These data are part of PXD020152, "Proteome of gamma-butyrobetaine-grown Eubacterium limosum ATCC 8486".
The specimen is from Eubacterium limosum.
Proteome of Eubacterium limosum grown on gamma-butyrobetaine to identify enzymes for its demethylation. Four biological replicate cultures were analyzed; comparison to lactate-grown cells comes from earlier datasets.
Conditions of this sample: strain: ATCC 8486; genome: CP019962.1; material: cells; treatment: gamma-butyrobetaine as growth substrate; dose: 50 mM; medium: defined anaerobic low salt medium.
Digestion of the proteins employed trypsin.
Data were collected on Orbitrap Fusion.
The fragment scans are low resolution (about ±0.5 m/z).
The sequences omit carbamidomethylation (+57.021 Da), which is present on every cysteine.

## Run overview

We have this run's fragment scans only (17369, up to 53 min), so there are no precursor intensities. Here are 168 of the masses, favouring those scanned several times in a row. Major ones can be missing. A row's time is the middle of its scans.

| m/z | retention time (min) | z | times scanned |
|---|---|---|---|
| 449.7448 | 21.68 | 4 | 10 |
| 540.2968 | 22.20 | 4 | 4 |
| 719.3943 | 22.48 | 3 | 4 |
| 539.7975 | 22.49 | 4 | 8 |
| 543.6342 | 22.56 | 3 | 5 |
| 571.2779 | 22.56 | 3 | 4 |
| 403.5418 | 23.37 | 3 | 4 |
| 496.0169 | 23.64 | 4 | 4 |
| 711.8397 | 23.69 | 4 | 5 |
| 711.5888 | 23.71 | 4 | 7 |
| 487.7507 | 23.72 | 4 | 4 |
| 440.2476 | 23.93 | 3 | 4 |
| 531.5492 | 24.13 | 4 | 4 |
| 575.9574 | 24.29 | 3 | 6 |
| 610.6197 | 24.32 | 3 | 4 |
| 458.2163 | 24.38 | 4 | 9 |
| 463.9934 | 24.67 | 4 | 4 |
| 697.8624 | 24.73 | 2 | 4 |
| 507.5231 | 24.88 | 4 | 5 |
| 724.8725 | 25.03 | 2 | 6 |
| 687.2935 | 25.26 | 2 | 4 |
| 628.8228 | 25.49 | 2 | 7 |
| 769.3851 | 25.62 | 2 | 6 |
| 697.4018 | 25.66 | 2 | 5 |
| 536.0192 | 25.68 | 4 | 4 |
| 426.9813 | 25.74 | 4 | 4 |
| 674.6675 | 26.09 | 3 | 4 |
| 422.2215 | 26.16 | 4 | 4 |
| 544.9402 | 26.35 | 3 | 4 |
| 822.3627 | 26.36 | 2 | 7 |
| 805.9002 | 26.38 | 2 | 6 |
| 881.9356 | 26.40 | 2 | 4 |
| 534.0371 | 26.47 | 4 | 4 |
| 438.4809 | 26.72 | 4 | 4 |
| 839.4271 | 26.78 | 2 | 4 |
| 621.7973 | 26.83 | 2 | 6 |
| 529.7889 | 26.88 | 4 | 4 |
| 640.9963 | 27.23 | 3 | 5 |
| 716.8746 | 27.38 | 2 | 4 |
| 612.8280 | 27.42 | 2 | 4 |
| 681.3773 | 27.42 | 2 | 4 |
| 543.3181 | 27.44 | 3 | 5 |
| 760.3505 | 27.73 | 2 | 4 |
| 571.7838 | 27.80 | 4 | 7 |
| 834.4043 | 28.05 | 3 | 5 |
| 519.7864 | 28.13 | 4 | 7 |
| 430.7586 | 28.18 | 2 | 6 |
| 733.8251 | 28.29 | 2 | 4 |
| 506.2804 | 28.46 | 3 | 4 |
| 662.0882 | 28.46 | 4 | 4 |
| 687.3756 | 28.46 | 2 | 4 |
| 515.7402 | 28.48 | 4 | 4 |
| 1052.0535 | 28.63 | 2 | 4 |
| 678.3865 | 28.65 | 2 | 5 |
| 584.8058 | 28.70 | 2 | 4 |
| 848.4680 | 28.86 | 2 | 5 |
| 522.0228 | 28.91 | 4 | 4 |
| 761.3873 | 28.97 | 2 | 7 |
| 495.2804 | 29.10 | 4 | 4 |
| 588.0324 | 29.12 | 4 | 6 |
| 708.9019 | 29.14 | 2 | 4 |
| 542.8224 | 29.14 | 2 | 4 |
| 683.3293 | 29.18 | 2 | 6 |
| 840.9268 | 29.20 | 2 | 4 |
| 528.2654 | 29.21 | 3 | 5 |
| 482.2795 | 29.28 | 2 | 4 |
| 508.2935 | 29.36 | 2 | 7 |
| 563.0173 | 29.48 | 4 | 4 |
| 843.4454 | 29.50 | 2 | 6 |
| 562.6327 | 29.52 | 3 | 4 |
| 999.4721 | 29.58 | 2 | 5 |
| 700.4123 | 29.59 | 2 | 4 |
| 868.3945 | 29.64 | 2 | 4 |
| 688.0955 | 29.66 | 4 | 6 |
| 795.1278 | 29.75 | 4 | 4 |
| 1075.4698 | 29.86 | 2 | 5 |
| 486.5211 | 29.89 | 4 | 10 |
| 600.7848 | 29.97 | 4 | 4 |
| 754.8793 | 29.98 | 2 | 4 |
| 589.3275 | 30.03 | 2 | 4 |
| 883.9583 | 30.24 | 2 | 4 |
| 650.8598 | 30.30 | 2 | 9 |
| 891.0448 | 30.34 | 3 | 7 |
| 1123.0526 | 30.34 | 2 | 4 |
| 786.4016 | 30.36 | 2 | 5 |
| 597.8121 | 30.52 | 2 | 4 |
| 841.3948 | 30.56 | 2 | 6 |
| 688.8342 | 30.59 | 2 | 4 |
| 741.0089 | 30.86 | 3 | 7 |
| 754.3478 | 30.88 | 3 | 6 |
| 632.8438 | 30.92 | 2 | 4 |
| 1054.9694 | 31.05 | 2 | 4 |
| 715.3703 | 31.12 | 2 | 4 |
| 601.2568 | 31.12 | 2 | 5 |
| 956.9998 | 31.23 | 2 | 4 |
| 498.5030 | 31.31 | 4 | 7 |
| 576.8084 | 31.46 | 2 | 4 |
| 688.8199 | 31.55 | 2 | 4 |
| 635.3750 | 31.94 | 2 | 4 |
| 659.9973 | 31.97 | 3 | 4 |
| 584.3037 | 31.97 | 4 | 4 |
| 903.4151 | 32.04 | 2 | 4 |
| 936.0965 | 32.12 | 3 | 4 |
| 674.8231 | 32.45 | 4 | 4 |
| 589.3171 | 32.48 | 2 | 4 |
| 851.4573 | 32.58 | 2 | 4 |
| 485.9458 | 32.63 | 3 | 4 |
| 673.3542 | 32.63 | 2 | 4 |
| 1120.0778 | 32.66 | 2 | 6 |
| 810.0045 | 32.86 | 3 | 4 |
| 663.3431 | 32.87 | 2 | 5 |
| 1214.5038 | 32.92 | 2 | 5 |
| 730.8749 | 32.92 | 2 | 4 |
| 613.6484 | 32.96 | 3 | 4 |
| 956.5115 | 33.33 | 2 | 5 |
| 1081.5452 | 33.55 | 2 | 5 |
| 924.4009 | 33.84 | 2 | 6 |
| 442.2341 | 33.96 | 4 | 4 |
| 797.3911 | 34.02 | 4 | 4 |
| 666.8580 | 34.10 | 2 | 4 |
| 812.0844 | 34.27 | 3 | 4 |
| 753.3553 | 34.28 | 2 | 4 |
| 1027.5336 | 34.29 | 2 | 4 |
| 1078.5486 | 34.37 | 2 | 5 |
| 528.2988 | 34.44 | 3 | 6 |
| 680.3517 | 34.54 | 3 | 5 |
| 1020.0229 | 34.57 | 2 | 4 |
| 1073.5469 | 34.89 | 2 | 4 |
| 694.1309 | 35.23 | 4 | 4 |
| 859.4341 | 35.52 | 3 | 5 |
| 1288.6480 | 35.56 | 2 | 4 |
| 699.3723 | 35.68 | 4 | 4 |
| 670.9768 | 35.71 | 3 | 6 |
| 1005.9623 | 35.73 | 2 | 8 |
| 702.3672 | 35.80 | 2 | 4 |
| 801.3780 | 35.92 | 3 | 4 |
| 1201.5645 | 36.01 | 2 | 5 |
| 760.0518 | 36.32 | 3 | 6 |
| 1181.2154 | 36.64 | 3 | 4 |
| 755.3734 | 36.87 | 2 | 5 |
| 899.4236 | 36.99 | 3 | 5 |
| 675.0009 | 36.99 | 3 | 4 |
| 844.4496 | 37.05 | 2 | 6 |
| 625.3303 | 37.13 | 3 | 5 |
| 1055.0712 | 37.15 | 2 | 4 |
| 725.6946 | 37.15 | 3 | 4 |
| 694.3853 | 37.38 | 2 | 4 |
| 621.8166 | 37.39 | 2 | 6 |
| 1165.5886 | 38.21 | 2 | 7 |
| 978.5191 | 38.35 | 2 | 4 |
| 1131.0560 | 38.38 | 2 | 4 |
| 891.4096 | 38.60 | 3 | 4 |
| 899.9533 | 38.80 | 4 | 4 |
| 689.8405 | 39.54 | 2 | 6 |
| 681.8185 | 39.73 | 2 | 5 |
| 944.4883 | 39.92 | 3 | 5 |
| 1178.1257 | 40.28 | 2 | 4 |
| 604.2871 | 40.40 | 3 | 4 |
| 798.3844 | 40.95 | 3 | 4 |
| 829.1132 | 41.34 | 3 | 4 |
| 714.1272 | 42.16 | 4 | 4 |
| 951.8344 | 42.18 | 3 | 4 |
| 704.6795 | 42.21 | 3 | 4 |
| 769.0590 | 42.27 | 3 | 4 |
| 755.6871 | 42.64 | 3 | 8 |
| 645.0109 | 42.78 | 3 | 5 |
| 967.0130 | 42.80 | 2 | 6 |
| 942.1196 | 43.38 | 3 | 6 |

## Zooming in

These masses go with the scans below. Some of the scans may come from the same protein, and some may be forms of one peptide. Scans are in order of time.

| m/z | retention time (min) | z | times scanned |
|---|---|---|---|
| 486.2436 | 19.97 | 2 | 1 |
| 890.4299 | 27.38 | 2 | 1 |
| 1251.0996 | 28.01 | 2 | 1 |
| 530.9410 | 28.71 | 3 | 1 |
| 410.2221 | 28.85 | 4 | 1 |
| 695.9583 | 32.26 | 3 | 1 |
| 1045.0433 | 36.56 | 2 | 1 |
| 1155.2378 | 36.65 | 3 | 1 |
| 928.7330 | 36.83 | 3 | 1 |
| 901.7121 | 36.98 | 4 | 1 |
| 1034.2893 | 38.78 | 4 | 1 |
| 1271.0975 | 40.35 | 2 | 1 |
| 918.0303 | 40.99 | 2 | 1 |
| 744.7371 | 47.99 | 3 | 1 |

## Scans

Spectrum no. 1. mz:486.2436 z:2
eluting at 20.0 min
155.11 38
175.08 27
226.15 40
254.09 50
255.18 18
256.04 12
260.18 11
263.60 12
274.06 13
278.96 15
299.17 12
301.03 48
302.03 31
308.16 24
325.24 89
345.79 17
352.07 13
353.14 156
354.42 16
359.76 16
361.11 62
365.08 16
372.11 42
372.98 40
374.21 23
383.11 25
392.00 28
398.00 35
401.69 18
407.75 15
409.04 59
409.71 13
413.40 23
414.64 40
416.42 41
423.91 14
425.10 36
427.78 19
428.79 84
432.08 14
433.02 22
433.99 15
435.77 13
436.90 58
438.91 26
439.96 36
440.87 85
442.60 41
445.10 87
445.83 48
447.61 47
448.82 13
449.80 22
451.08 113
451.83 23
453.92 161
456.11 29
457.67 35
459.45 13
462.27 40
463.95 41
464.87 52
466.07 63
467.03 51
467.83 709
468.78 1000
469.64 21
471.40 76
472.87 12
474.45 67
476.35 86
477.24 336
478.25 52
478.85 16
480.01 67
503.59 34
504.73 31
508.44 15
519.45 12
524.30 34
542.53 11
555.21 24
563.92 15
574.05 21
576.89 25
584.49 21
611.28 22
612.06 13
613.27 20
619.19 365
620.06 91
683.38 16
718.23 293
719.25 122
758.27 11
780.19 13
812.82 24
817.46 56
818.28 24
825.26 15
Likeliest peptide: GPVVEEADR
Confidence in the match: 0.99
From: alanine transaminase (B2M23_13150, A0AAC9QUW8)
Explained peaks: [(175.08, "y1"), (361.11, "y3"), (619.19, "y5"), (718.23, "y6"), (155.11, "b2"), (254.09, "b3"), (353.14, "b4"), (611.28, "b6"), (226.15, "a3"), (325.24, "a4"), (477.24, "p-H2O²⁺"), (620.06, "y5 13C"), (719.25, "y6 13C")]

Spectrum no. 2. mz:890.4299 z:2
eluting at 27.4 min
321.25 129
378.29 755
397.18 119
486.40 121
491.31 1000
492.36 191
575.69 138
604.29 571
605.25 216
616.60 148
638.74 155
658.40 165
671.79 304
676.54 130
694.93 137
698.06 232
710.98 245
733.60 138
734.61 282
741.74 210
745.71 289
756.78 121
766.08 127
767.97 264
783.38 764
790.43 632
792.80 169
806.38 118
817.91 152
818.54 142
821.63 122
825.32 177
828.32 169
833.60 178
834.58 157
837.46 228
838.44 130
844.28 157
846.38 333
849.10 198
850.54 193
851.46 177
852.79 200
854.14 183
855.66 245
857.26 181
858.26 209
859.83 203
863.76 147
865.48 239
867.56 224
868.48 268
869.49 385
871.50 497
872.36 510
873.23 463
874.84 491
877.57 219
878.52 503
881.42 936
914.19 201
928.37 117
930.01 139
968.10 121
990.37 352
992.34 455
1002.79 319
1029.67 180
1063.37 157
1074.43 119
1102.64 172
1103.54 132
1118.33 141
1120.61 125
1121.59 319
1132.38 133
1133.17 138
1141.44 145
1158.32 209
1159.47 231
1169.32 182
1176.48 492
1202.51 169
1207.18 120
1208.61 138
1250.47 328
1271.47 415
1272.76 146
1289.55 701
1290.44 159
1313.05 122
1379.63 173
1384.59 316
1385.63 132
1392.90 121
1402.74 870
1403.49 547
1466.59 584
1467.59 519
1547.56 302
Likeliest peptide: TIVSEEEDSGEIIGSSK
Confidence in the match: 0.99
From: Sigma 54-interacting transcriptional regulator (PTZ04_12595, A0ABT5UQ64)
Explained peaks: [(321.25, "y3"), (378.29, "y4"), (491.31, "y5"), (604.29, "y6"), (790.43, "y8"), (877.57, "y9"), (992.34, "y10"), (1121.59, "y11"), (1250.47, "y12"), (1379.63, "y13"), (1466.59, "y14"), (783.38, "y15²⁺"), (990.37, "b9"), (1176.48, "b11"), (1289.55, "b12"), (1402.74, "b13"), (1271.47, "b12-H2O"), (1384.59, "b13-H2O"), (881.42, "p-H2O²⁺"), (492.36, "y5 13C"), (605.25, "y6 13C"), (1290.44, "b12 13C"), (1385.63, "b13-H2O 13C"), (1467.59, "y14 13C")]

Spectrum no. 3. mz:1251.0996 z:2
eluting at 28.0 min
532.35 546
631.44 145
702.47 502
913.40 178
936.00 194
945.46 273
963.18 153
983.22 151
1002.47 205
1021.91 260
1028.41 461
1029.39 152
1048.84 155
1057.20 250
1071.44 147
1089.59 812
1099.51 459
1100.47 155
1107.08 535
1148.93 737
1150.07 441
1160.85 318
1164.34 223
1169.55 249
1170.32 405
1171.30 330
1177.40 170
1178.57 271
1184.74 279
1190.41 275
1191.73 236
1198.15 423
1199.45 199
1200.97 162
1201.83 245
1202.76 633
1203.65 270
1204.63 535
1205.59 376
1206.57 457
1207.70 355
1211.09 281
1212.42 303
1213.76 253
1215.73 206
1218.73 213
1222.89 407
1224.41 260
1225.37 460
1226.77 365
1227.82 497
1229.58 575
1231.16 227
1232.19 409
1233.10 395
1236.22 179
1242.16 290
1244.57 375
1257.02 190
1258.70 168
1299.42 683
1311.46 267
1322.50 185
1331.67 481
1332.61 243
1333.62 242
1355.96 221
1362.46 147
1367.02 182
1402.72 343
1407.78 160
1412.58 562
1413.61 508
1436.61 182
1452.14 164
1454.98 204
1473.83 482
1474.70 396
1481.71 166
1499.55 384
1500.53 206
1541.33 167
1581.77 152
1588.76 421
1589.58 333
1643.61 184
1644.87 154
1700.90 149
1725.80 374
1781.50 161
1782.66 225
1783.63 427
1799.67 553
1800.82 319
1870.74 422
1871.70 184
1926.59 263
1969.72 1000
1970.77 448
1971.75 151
Likeliest peptide: SSDVAVCGHDAAELSGSGVAVGLQSK
Confidence in the match: 0.99
From: Propanediol dehydratase (pduD, A0A0U3G516)
Explained peaks: [(532.35, "y5"), (631.44, "y6"), (702.47, "y7"), (945.46, "y10"), (1002.47, "y11"), (1089.59, "y12"), (1202.76, "y13"), (1331.67, "y14"), (1402.72, "y15"), (1473.83, "y16"), (1588.76, "y17"), (1725.80, "y18"), (1057.20, "y22²⁺"), (1164.34, "y24²⁺"), (913.40, "b9"), (1028.41, "b10"), (1099.51, "b11"), (1170.32, "b12"), (1299.42, "b13"), (1412.58, "b14"), (1499.55, "b15"), (1643.61, "b17"), (1700.90, "b18"), (1799.67, "b19"), (1870.74, "b20"), (1969.72, "b21"), (1184.74, "y13-H2O"), (1481.71, "b15-H2O"), (1071.44, "a11"), (1242.16, "p-H2O²⁺"), (1029.39, "b10 13C"), (1100.47, "b11 13C"), (1171.30, "b12 13C"), (1203.65, "y13 13C"), (1332.61, "y14 13C"), (1413.61, "b14 13C"), (1474.70, "y16 13C"), (1500.53, "b15 13C"), (1589.58, "y17 13C"), (1800.82, "b19 13C"), (1871.70, "b20 13C"), (1970.77, "b21 13C")]

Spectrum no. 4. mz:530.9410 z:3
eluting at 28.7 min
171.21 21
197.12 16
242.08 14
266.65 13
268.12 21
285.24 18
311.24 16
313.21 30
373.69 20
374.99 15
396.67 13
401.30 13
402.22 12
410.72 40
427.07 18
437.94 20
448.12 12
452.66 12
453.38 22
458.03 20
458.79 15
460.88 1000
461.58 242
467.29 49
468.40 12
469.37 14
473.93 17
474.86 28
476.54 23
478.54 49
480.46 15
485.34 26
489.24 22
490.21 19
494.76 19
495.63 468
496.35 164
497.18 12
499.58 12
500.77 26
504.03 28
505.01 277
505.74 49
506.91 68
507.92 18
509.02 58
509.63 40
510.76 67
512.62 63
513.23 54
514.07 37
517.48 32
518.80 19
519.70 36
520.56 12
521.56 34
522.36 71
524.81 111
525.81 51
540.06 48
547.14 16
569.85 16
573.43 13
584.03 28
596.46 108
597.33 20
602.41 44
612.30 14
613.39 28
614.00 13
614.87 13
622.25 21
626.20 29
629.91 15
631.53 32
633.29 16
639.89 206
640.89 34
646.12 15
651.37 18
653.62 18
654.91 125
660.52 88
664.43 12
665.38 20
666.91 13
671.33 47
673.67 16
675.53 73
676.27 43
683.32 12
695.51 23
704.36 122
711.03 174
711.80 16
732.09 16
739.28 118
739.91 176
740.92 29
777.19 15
Likeliest peptide: LGAASISTLHAFCSR
Confidence in the match: 0.99
From: ATP-dependent helicase/nuclease subunit A (addA, A0ABT5UPG0)
Explained peaks: [(496.35, "y8²⁺"), (596.46, "y10²⁺"), (639.89, "y11²⁺"), (675.53, "y12²⁺"), (711.03, "y13²⁺"), (739.28, "y14²⁺"), (171.21, "b2"), (313.21, "b4"), (513.23, "b6"), (622.25, "y5-H2O")]

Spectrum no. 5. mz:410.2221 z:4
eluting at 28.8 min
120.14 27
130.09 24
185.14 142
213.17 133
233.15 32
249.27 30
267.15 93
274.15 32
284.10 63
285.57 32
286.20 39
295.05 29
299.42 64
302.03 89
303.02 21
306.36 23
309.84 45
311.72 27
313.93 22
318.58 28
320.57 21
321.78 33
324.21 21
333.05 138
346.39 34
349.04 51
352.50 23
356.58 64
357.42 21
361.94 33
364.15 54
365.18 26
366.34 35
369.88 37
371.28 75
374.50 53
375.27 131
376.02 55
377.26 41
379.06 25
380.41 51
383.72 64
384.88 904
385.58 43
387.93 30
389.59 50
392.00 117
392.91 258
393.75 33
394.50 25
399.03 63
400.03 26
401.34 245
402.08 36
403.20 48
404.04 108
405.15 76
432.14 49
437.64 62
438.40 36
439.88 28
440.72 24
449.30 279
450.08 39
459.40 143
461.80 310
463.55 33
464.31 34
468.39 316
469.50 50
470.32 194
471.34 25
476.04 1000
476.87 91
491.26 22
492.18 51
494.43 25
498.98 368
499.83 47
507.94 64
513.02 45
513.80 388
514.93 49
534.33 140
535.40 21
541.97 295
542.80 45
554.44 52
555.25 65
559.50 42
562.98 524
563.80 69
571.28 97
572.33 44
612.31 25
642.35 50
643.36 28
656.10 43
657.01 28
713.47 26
Likeliest peptide: VLDWGAVLHQDKEK
Confidence in the match: 0.99
From: Cobalamin biosynthesis protein CobT VWA domain-containing protein (B2M23_06230, A0AAC9QT49)
Explained peaks: [(404.04, "y3"), (392.91, "y6²⁺"), (449.30, "y7²⁺"), (498.98, "y8²⁺"), (333.05, "y8³⁺"), (534.33, "y9²⁺"), (562.98, "y10²⁺"), (476.04, "y12³⁺"), (513.80, "y13³⁺"), (213.17, "b2"), (571.28, "b5"), (185.14, "a2"), (572.33, "b5 13C")]

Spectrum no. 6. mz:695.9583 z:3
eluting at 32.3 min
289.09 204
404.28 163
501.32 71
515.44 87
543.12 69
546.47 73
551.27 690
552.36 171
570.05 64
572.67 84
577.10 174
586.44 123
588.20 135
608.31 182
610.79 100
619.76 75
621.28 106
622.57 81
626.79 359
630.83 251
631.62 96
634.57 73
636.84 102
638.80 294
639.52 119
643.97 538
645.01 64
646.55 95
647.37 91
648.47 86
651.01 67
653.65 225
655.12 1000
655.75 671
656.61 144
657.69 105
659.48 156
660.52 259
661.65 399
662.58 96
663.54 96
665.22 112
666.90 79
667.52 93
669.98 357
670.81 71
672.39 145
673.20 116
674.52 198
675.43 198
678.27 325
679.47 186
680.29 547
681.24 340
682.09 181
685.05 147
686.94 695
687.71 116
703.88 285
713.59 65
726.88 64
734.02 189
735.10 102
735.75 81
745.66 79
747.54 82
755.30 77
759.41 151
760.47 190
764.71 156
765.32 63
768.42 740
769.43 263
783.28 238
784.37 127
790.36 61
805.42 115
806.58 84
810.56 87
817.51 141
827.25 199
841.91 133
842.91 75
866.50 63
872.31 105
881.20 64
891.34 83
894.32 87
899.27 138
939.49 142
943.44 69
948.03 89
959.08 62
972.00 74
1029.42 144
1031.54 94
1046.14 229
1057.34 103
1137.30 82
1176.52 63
Likeliest peptide: GENLHWEYDDFEFDNR
Confidence in the match: 0.99
From: Cobalamin biosynthesis protein CobT VWA domain-containing protein (B2M23_06230, A0AAC9QT49)
Explained peaks: [(289.09, "y2"), (404.28, "y3"), (680.29, "y5"), (827.25, "y6"), (1057.34, "y8"), (610.79, "y9²⁺"), (675.43, "y10²⁺"), (866.50, "b7"), (1029.42, "b8"), (515.44, "b8²⁺"), (572.67, "b9²⁺"), (703.88, "b11²⁺"), (841.91, "b13²⁺"), (899.27, "b14²⁺"), (551.27, "y4 or b5"), (759.41, "b12-H2O²⁺ or y11-H2O²⁺"), (768.42, "y11²⁺ or b12²⁺")]

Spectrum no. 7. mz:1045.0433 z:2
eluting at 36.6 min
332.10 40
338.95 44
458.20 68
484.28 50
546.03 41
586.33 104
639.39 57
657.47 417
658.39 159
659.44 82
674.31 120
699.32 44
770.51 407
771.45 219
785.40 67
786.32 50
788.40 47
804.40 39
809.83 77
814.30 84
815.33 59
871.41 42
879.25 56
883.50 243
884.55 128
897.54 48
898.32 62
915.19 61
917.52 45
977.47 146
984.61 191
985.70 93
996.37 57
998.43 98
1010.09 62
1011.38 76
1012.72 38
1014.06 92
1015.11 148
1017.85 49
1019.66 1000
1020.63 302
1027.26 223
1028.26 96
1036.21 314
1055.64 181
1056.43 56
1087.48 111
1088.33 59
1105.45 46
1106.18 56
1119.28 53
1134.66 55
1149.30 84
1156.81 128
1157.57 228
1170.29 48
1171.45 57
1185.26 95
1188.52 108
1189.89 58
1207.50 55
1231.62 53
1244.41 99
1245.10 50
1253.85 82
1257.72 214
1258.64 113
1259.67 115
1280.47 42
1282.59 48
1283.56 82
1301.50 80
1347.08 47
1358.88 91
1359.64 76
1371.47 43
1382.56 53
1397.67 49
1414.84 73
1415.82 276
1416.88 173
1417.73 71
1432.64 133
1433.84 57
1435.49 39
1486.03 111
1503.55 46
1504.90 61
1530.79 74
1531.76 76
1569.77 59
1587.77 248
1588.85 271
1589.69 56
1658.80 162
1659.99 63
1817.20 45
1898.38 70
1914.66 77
Likeliest peptide: not identified

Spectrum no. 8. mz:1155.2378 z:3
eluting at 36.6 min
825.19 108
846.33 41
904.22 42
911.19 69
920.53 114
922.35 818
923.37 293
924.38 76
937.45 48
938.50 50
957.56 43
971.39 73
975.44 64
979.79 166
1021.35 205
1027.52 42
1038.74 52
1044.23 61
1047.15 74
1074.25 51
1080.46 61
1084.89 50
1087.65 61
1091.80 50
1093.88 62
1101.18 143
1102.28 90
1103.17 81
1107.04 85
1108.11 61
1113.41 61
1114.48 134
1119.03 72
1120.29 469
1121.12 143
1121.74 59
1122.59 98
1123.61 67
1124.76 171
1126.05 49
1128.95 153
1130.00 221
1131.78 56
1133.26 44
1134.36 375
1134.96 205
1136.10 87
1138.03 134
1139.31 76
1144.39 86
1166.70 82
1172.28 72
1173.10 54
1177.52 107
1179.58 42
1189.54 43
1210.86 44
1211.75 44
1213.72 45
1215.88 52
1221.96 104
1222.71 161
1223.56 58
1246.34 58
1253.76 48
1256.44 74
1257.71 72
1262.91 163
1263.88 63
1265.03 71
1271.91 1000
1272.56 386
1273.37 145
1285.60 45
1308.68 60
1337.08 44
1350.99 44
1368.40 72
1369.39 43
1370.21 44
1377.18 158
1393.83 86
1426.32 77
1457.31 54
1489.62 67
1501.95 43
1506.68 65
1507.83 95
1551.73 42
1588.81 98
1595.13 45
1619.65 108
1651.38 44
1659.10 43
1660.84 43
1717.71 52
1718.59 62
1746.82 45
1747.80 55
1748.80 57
Likeliest peptide: LFDENKGEIACVIVEPVAGNMGVVPPDSTFMK
Confidence in the match: 0.90
From: Glutamate-1-semialdehyde 2,1-aminomutase (hemL, A0AAC9QZ25)
Explained peaks: [(922.35, "y8"), (1021.35, "y9"), (1120.29, "y10"), (1177.52, "y11"), (1746.82, "y17"), (1489.62, "b13"), (1588.81, "b14"), (1717.71, "b15"), (1144.39, "b21²⁺"), (1221.96, "b23²⁺"), (1271.91, "b24²⁺"), (1134.96, "b21-H2O²⁺"), (825.19, "y7 or y16²⁺"), (923.37, "y8 13C"), (1121.12, "y10 13C"), (1718.59, "b15 13C"), (1747.80, "y17 13C")]

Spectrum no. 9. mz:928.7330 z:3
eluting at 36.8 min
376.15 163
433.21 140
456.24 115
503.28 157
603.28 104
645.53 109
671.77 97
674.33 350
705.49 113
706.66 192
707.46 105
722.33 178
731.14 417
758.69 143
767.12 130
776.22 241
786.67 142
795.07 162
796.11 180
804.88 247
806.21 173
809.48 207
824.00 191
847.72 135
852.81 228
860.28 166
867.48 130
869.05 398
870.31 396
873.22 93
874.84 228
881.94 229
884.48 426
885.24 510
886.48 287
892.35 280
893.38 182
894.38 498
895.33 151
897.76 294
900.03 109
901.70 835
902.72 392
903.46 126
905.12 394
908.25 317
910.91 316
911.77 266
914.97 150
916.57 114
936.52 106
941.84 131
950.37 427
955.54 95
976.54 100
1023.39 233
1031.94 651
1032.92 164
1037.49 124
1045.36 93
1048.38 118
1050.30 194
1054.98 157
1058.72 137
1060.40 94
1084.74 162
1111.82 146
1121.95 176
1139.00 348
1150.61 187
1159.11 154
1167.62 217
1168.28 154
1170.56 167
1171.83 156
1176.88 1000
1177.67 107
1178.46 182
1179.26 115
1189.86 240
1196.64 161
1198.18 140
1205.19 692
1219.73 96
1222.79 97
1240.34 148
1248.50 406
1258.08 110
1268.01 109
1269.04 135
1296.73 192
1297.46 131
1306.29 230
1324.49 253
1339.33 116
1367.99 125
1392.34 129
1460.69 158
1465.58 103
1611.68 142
Likeliest peptide: NYDDPLRETENIFEYYCEGSNR
Confidence in the match: 0.99
From: Cobalamin biosynthesis protein CobT VWA domain-containing protein (B2M23_06230, A0AAC9QT49)
Explained peaks: [(376.15, "y3"), (433.21, "y4"), (722.33, "y6"), (885.24, "y7"), (1048.38, "y8"), (1324.49, "y10"), (1139.00, "y18²⁺"), (674.33, "b11²⁺"), (1460.69, "b12"), (731.14, "b12²⁺"), (869.05, "b14²⁺"), (950.37, "b15²⁺"), (1031.94, "b16²⁺"), (1176.88, "b18²⁺"), (1205.19, "b19²⁺"), (1248.50, "b20²⁺")]

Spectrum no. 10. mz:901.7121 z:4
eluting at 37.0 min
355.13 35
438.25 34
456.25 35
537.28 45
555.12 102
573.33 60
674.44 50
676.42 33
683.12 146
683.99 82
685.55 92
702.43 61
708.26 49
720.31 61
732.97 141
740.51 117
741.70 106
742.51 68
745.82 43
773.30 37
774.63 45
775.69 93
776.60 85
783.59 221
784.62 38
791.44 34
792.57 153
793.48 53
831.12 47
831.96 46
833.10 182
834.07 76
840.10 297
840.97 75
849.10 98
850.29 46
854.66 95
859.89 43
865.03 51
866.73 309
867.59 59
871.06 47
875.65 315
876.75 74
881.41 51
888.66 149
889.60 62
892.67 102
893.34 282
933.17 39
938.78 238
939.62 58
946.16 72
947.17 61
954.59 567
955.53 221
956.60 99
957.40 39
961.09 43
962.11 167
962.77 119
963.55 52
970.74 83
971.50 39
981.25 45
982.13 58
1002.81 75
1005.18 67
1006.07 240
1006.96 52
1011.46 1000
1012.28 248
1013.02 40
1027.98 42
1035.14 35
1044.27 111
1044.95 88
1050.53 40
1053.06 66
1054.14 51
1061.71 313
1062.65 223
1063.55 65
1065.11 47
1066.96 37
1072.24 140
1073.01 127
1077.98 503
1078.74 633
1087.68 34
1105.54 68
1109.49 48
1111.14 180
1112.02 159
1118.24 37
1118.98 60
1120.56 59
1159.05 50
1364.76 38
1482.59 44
Likeliest peptide: DGTVTVFAPHTTAAITINENADPDVVHDMLIGLR
Confidence in the match: 0.99
From: Secondary thiamine-phosphate synthase enzyme (B2M23_18230, A0AAC9W4P1)
Explained peaks: [(1364.76, "y12"), (683.12, "y12²⁺"), (740.51, "y13²⁺"), (833.10, "y15²⁺"), (1061.71, "y19²⁺"), (1118.24, "y20²⁺"), (938.78, "y26³⁺"), (1077.98, "y30³⁺"), (1111.14, "y31³⁺"), (573.33, "b6"), (720.31, "b7"), (791.44, "b8"), (792.57, "b16²⁺"), (849.10, "b17²⁺"), (970.74, "b19²⁺"), (1120.56, "b22²⁺"), (355.13, "b4-H2O"), (456.25, "b5-H2O"), (840.10, "b17-H2O²⁺"), (685.55, "b14²⁺ or y6-NH3"), (888.66, "b9 or y16-H2O²⁺"), (954.59, "y8 or y17²⁺"), (1011.46, "y18²⁺ or y28³⁺")]

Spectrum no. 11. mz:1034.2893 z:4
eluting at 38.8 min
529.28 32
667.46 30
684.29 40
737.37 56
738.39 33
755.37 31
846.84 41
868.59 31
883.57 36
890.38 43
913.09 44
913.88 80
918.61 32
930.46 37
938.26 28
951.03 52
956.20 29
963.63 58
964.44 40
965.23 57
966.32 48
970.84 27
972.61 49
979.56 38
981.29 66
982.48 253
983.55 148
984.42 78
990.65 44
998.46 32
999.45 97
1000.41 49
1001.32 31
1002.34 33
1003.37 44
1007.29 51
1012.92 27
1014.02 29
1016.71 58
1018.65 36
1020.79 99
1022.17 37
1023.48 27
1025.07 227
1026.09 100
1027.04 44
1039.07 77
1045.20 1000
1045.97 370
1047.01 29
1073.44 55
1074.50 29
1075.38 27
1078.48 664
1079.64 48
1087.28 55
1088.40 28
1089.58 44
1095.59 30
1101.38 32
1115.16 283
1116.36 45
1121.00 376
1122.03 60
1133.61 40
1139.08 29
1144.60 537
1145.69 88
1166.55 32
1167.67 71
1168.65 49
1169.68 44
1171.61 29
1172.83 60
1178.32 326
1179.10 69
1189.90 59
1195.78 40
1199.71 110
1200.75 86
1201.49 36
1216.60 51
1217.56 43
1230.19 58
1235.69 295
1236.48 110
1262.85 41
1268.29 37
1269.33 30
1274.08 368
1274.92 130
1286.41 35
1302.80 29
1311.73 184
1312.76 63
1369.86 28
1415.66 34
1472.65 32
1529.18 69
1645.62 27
Likeliest peptide: unknown

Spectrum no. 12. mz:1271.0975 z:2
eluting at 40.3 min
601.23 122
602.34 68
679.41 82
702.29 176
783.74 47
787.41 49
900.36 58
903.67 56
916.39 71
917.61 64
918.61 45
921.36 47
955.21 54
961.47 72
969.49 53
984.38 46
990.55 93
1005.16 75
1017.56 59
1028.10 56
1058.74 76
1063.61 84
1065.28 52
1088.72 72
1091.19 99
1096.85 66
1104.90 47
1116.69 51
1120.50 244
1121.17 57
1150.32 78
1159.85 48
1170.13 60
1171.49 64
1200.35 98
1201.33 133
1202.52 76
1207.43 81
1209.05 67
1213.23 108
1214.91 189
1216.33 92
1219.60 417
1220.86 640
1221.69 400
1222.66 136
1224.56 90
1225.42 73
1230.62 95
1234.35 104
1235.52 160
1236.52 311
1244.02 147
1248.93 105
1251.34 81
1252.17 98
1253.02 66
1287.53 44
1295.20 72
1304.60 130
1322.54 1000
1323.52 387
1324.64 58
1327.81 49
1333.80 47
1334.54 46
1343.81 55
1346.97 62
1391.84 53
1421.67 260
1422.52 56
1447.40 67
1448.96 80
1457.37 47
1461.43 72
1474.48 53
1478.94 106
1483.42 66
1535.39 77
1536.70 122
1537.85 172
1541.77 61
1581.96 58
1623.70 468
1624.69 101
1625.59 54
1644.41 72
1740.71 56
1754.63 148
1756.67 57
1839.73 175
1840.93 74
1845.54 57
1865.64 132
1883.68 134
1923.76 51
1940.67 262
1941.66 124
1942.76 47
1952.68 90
Likeliest peptide: no reliable match

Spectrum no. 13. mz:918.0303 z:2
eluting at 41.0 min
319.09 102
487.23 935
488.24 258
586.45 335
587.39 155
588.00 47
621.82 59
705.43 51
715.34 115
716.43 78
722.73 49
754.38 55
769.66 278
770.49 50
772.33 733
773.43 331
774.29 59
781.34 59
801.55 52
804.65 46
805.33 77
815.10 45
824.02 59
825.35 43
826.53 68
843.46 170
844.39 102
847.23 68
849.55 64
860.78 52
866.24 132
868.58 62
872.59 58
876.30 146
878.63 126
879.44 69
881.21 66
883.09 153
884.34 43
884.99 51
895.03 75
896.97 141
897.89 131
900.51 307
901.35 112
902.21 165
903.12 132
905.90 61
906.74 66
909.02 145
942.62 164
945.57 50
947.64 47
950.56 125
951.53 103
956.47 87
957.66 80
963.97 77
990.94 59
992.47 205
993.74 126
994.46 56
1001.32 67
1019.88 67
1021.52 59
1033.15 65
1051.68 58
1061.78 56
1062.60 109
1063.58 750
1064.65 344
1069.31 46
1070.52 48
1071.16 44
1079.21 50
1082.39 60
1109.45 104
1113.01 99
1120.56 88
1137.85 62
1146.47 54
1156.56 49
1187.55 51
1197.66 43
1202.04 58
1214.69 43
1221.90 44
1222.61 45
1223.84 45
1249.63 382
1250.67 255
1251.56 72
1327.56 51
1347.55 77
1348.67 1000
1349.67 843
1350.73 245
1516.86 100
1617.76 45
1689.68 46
Likeliest peptide: ALLPIIEEIAGEVPATAK
Confidence in the match: 0.99
From: Thioredoxin (B2M23_03015, A0AAC9W259)
Explained peaks: [(319.09, "y3"), (487.23, "y5"), (586.45, "y6"), (715.34, "y7"), (772.33, "y8"), (843.46, "y9"), (956.47, "y10"), (1214.69, "y12"), (1327.56, "y13"), (769.66, "y15²⁺"), (879.44, "b8"), (992.47, "b9"), (1063.58, "b10"), (1120.56, "b11"), (1249.63, "b12"), (1348.67, "b13"), (1516.86, "b15"), (1617.76, "b16"), (754.38, "y8-H2O"), (825.35, "y9-H2O"), (909.02, "p-H2O²⁺"), (488.24, "y5 13C"), (587.39, "y6 13C"), (773.43, "y8 13C"), (844.39, "y9 13C"), (1064.65, "b10 13C"), (1250.67, "b12 13C"), (1349.67, "b13 13C")]

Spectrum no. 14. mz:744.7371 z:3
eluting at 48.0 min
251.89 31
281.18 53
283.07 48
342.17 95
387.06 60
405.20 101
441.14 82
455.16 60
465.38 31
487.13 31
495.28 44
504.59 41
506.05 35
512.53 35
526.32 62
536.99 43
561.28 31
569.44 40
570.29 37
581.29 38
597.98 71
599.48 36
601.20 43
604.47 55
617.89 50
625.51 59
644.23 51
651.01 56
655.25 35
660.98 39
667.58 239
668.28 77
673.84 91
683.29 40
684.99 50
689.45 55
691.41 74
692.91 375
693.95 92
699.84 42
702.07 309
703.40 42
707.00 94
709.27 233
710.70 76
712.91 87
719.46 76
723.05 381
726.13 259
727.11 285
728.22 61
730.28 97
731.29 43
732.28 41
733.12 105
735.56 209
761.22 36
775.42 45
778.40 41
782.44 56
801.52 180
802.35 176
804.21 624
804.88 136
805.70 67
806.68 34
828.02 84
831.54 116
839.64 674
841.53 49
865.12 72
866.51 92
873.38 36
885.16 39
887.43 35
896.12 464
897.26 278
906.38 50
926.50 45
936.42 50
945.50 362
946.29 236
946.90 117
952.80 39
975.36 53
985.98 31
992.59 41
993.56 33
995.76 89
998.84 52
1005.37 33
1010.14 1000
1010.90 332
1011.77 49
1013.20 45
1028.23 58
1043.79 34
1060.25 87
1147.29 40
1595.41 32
Likeliest peptide: no confident match

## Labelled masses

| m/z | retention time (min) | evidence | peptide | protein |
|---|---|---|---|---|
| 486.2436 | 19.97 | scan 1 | GPVVEEADR | alanine transaminase (A0AAC9QUW8) |
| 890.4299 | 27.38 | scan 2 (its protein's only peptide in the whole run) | TIVSEEEDSGEIIGSSK | Sigma 54-interacting transcriptional regulator (A0ABT5UQ64) (rests on one peptide) |
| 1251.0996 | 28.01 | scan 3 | SSDVAVCGHDAAELSGSGVAVGLQSK | pduD |
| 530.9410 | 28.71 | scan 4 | LGAASISTLHAFCSR | addA |
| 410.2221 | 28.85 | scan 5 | VLDWGAVLHQDKEK | Cobalamin biosynthesis protein CobT VWA domain-containing protein (A0AAC9QT49) |
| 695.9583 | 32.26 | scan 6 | GENLHWEYDDFEFDNR | Cobalamin biosynthesis protein CobT VWA domain-containing protein (A0AAC9QT49) |
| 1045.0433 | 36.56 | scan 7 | unassigned | - |
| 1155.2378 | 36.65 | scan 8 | LFDENKGEIACVIVEPVAGNMGVVPPDSTFMK | hemL |
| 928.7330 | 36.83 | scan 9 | NYDDPLRETENIFEYYCEGSNR | Cobalamin biosynthesis protein CobT VWA domain-containing protein (A0AAC9QT49) |
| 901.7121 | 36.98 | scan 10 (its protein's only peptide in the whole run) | DGTVTVFAPHTTAAITINENADPDVVHDMLIGLR | Secondary thiamine-phosphate synthase enzyme (A0AAC9W4P1) (rests on one peptide) |
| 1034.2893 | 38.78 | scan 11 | unassigned | - |
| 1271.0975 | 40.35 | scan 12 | unassigned | - |
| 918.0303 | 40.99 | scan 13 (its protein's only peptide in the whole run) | ALLPIIEEIAGEVPATAK | Thioredoxin (A0AAC9W259) (rests on one peptide) |
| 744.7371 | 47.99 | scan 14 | unassigned | - |

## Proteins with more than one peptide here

- Scans 5, 6 and 9: 3 peptides of Cobalamin biosynthesis protein CobT VWA domain-containing protein (B2M23_06230, A0AAC9QT49). These scans cover residues 2-17, 189-202 and 440-461 of its 579 residues.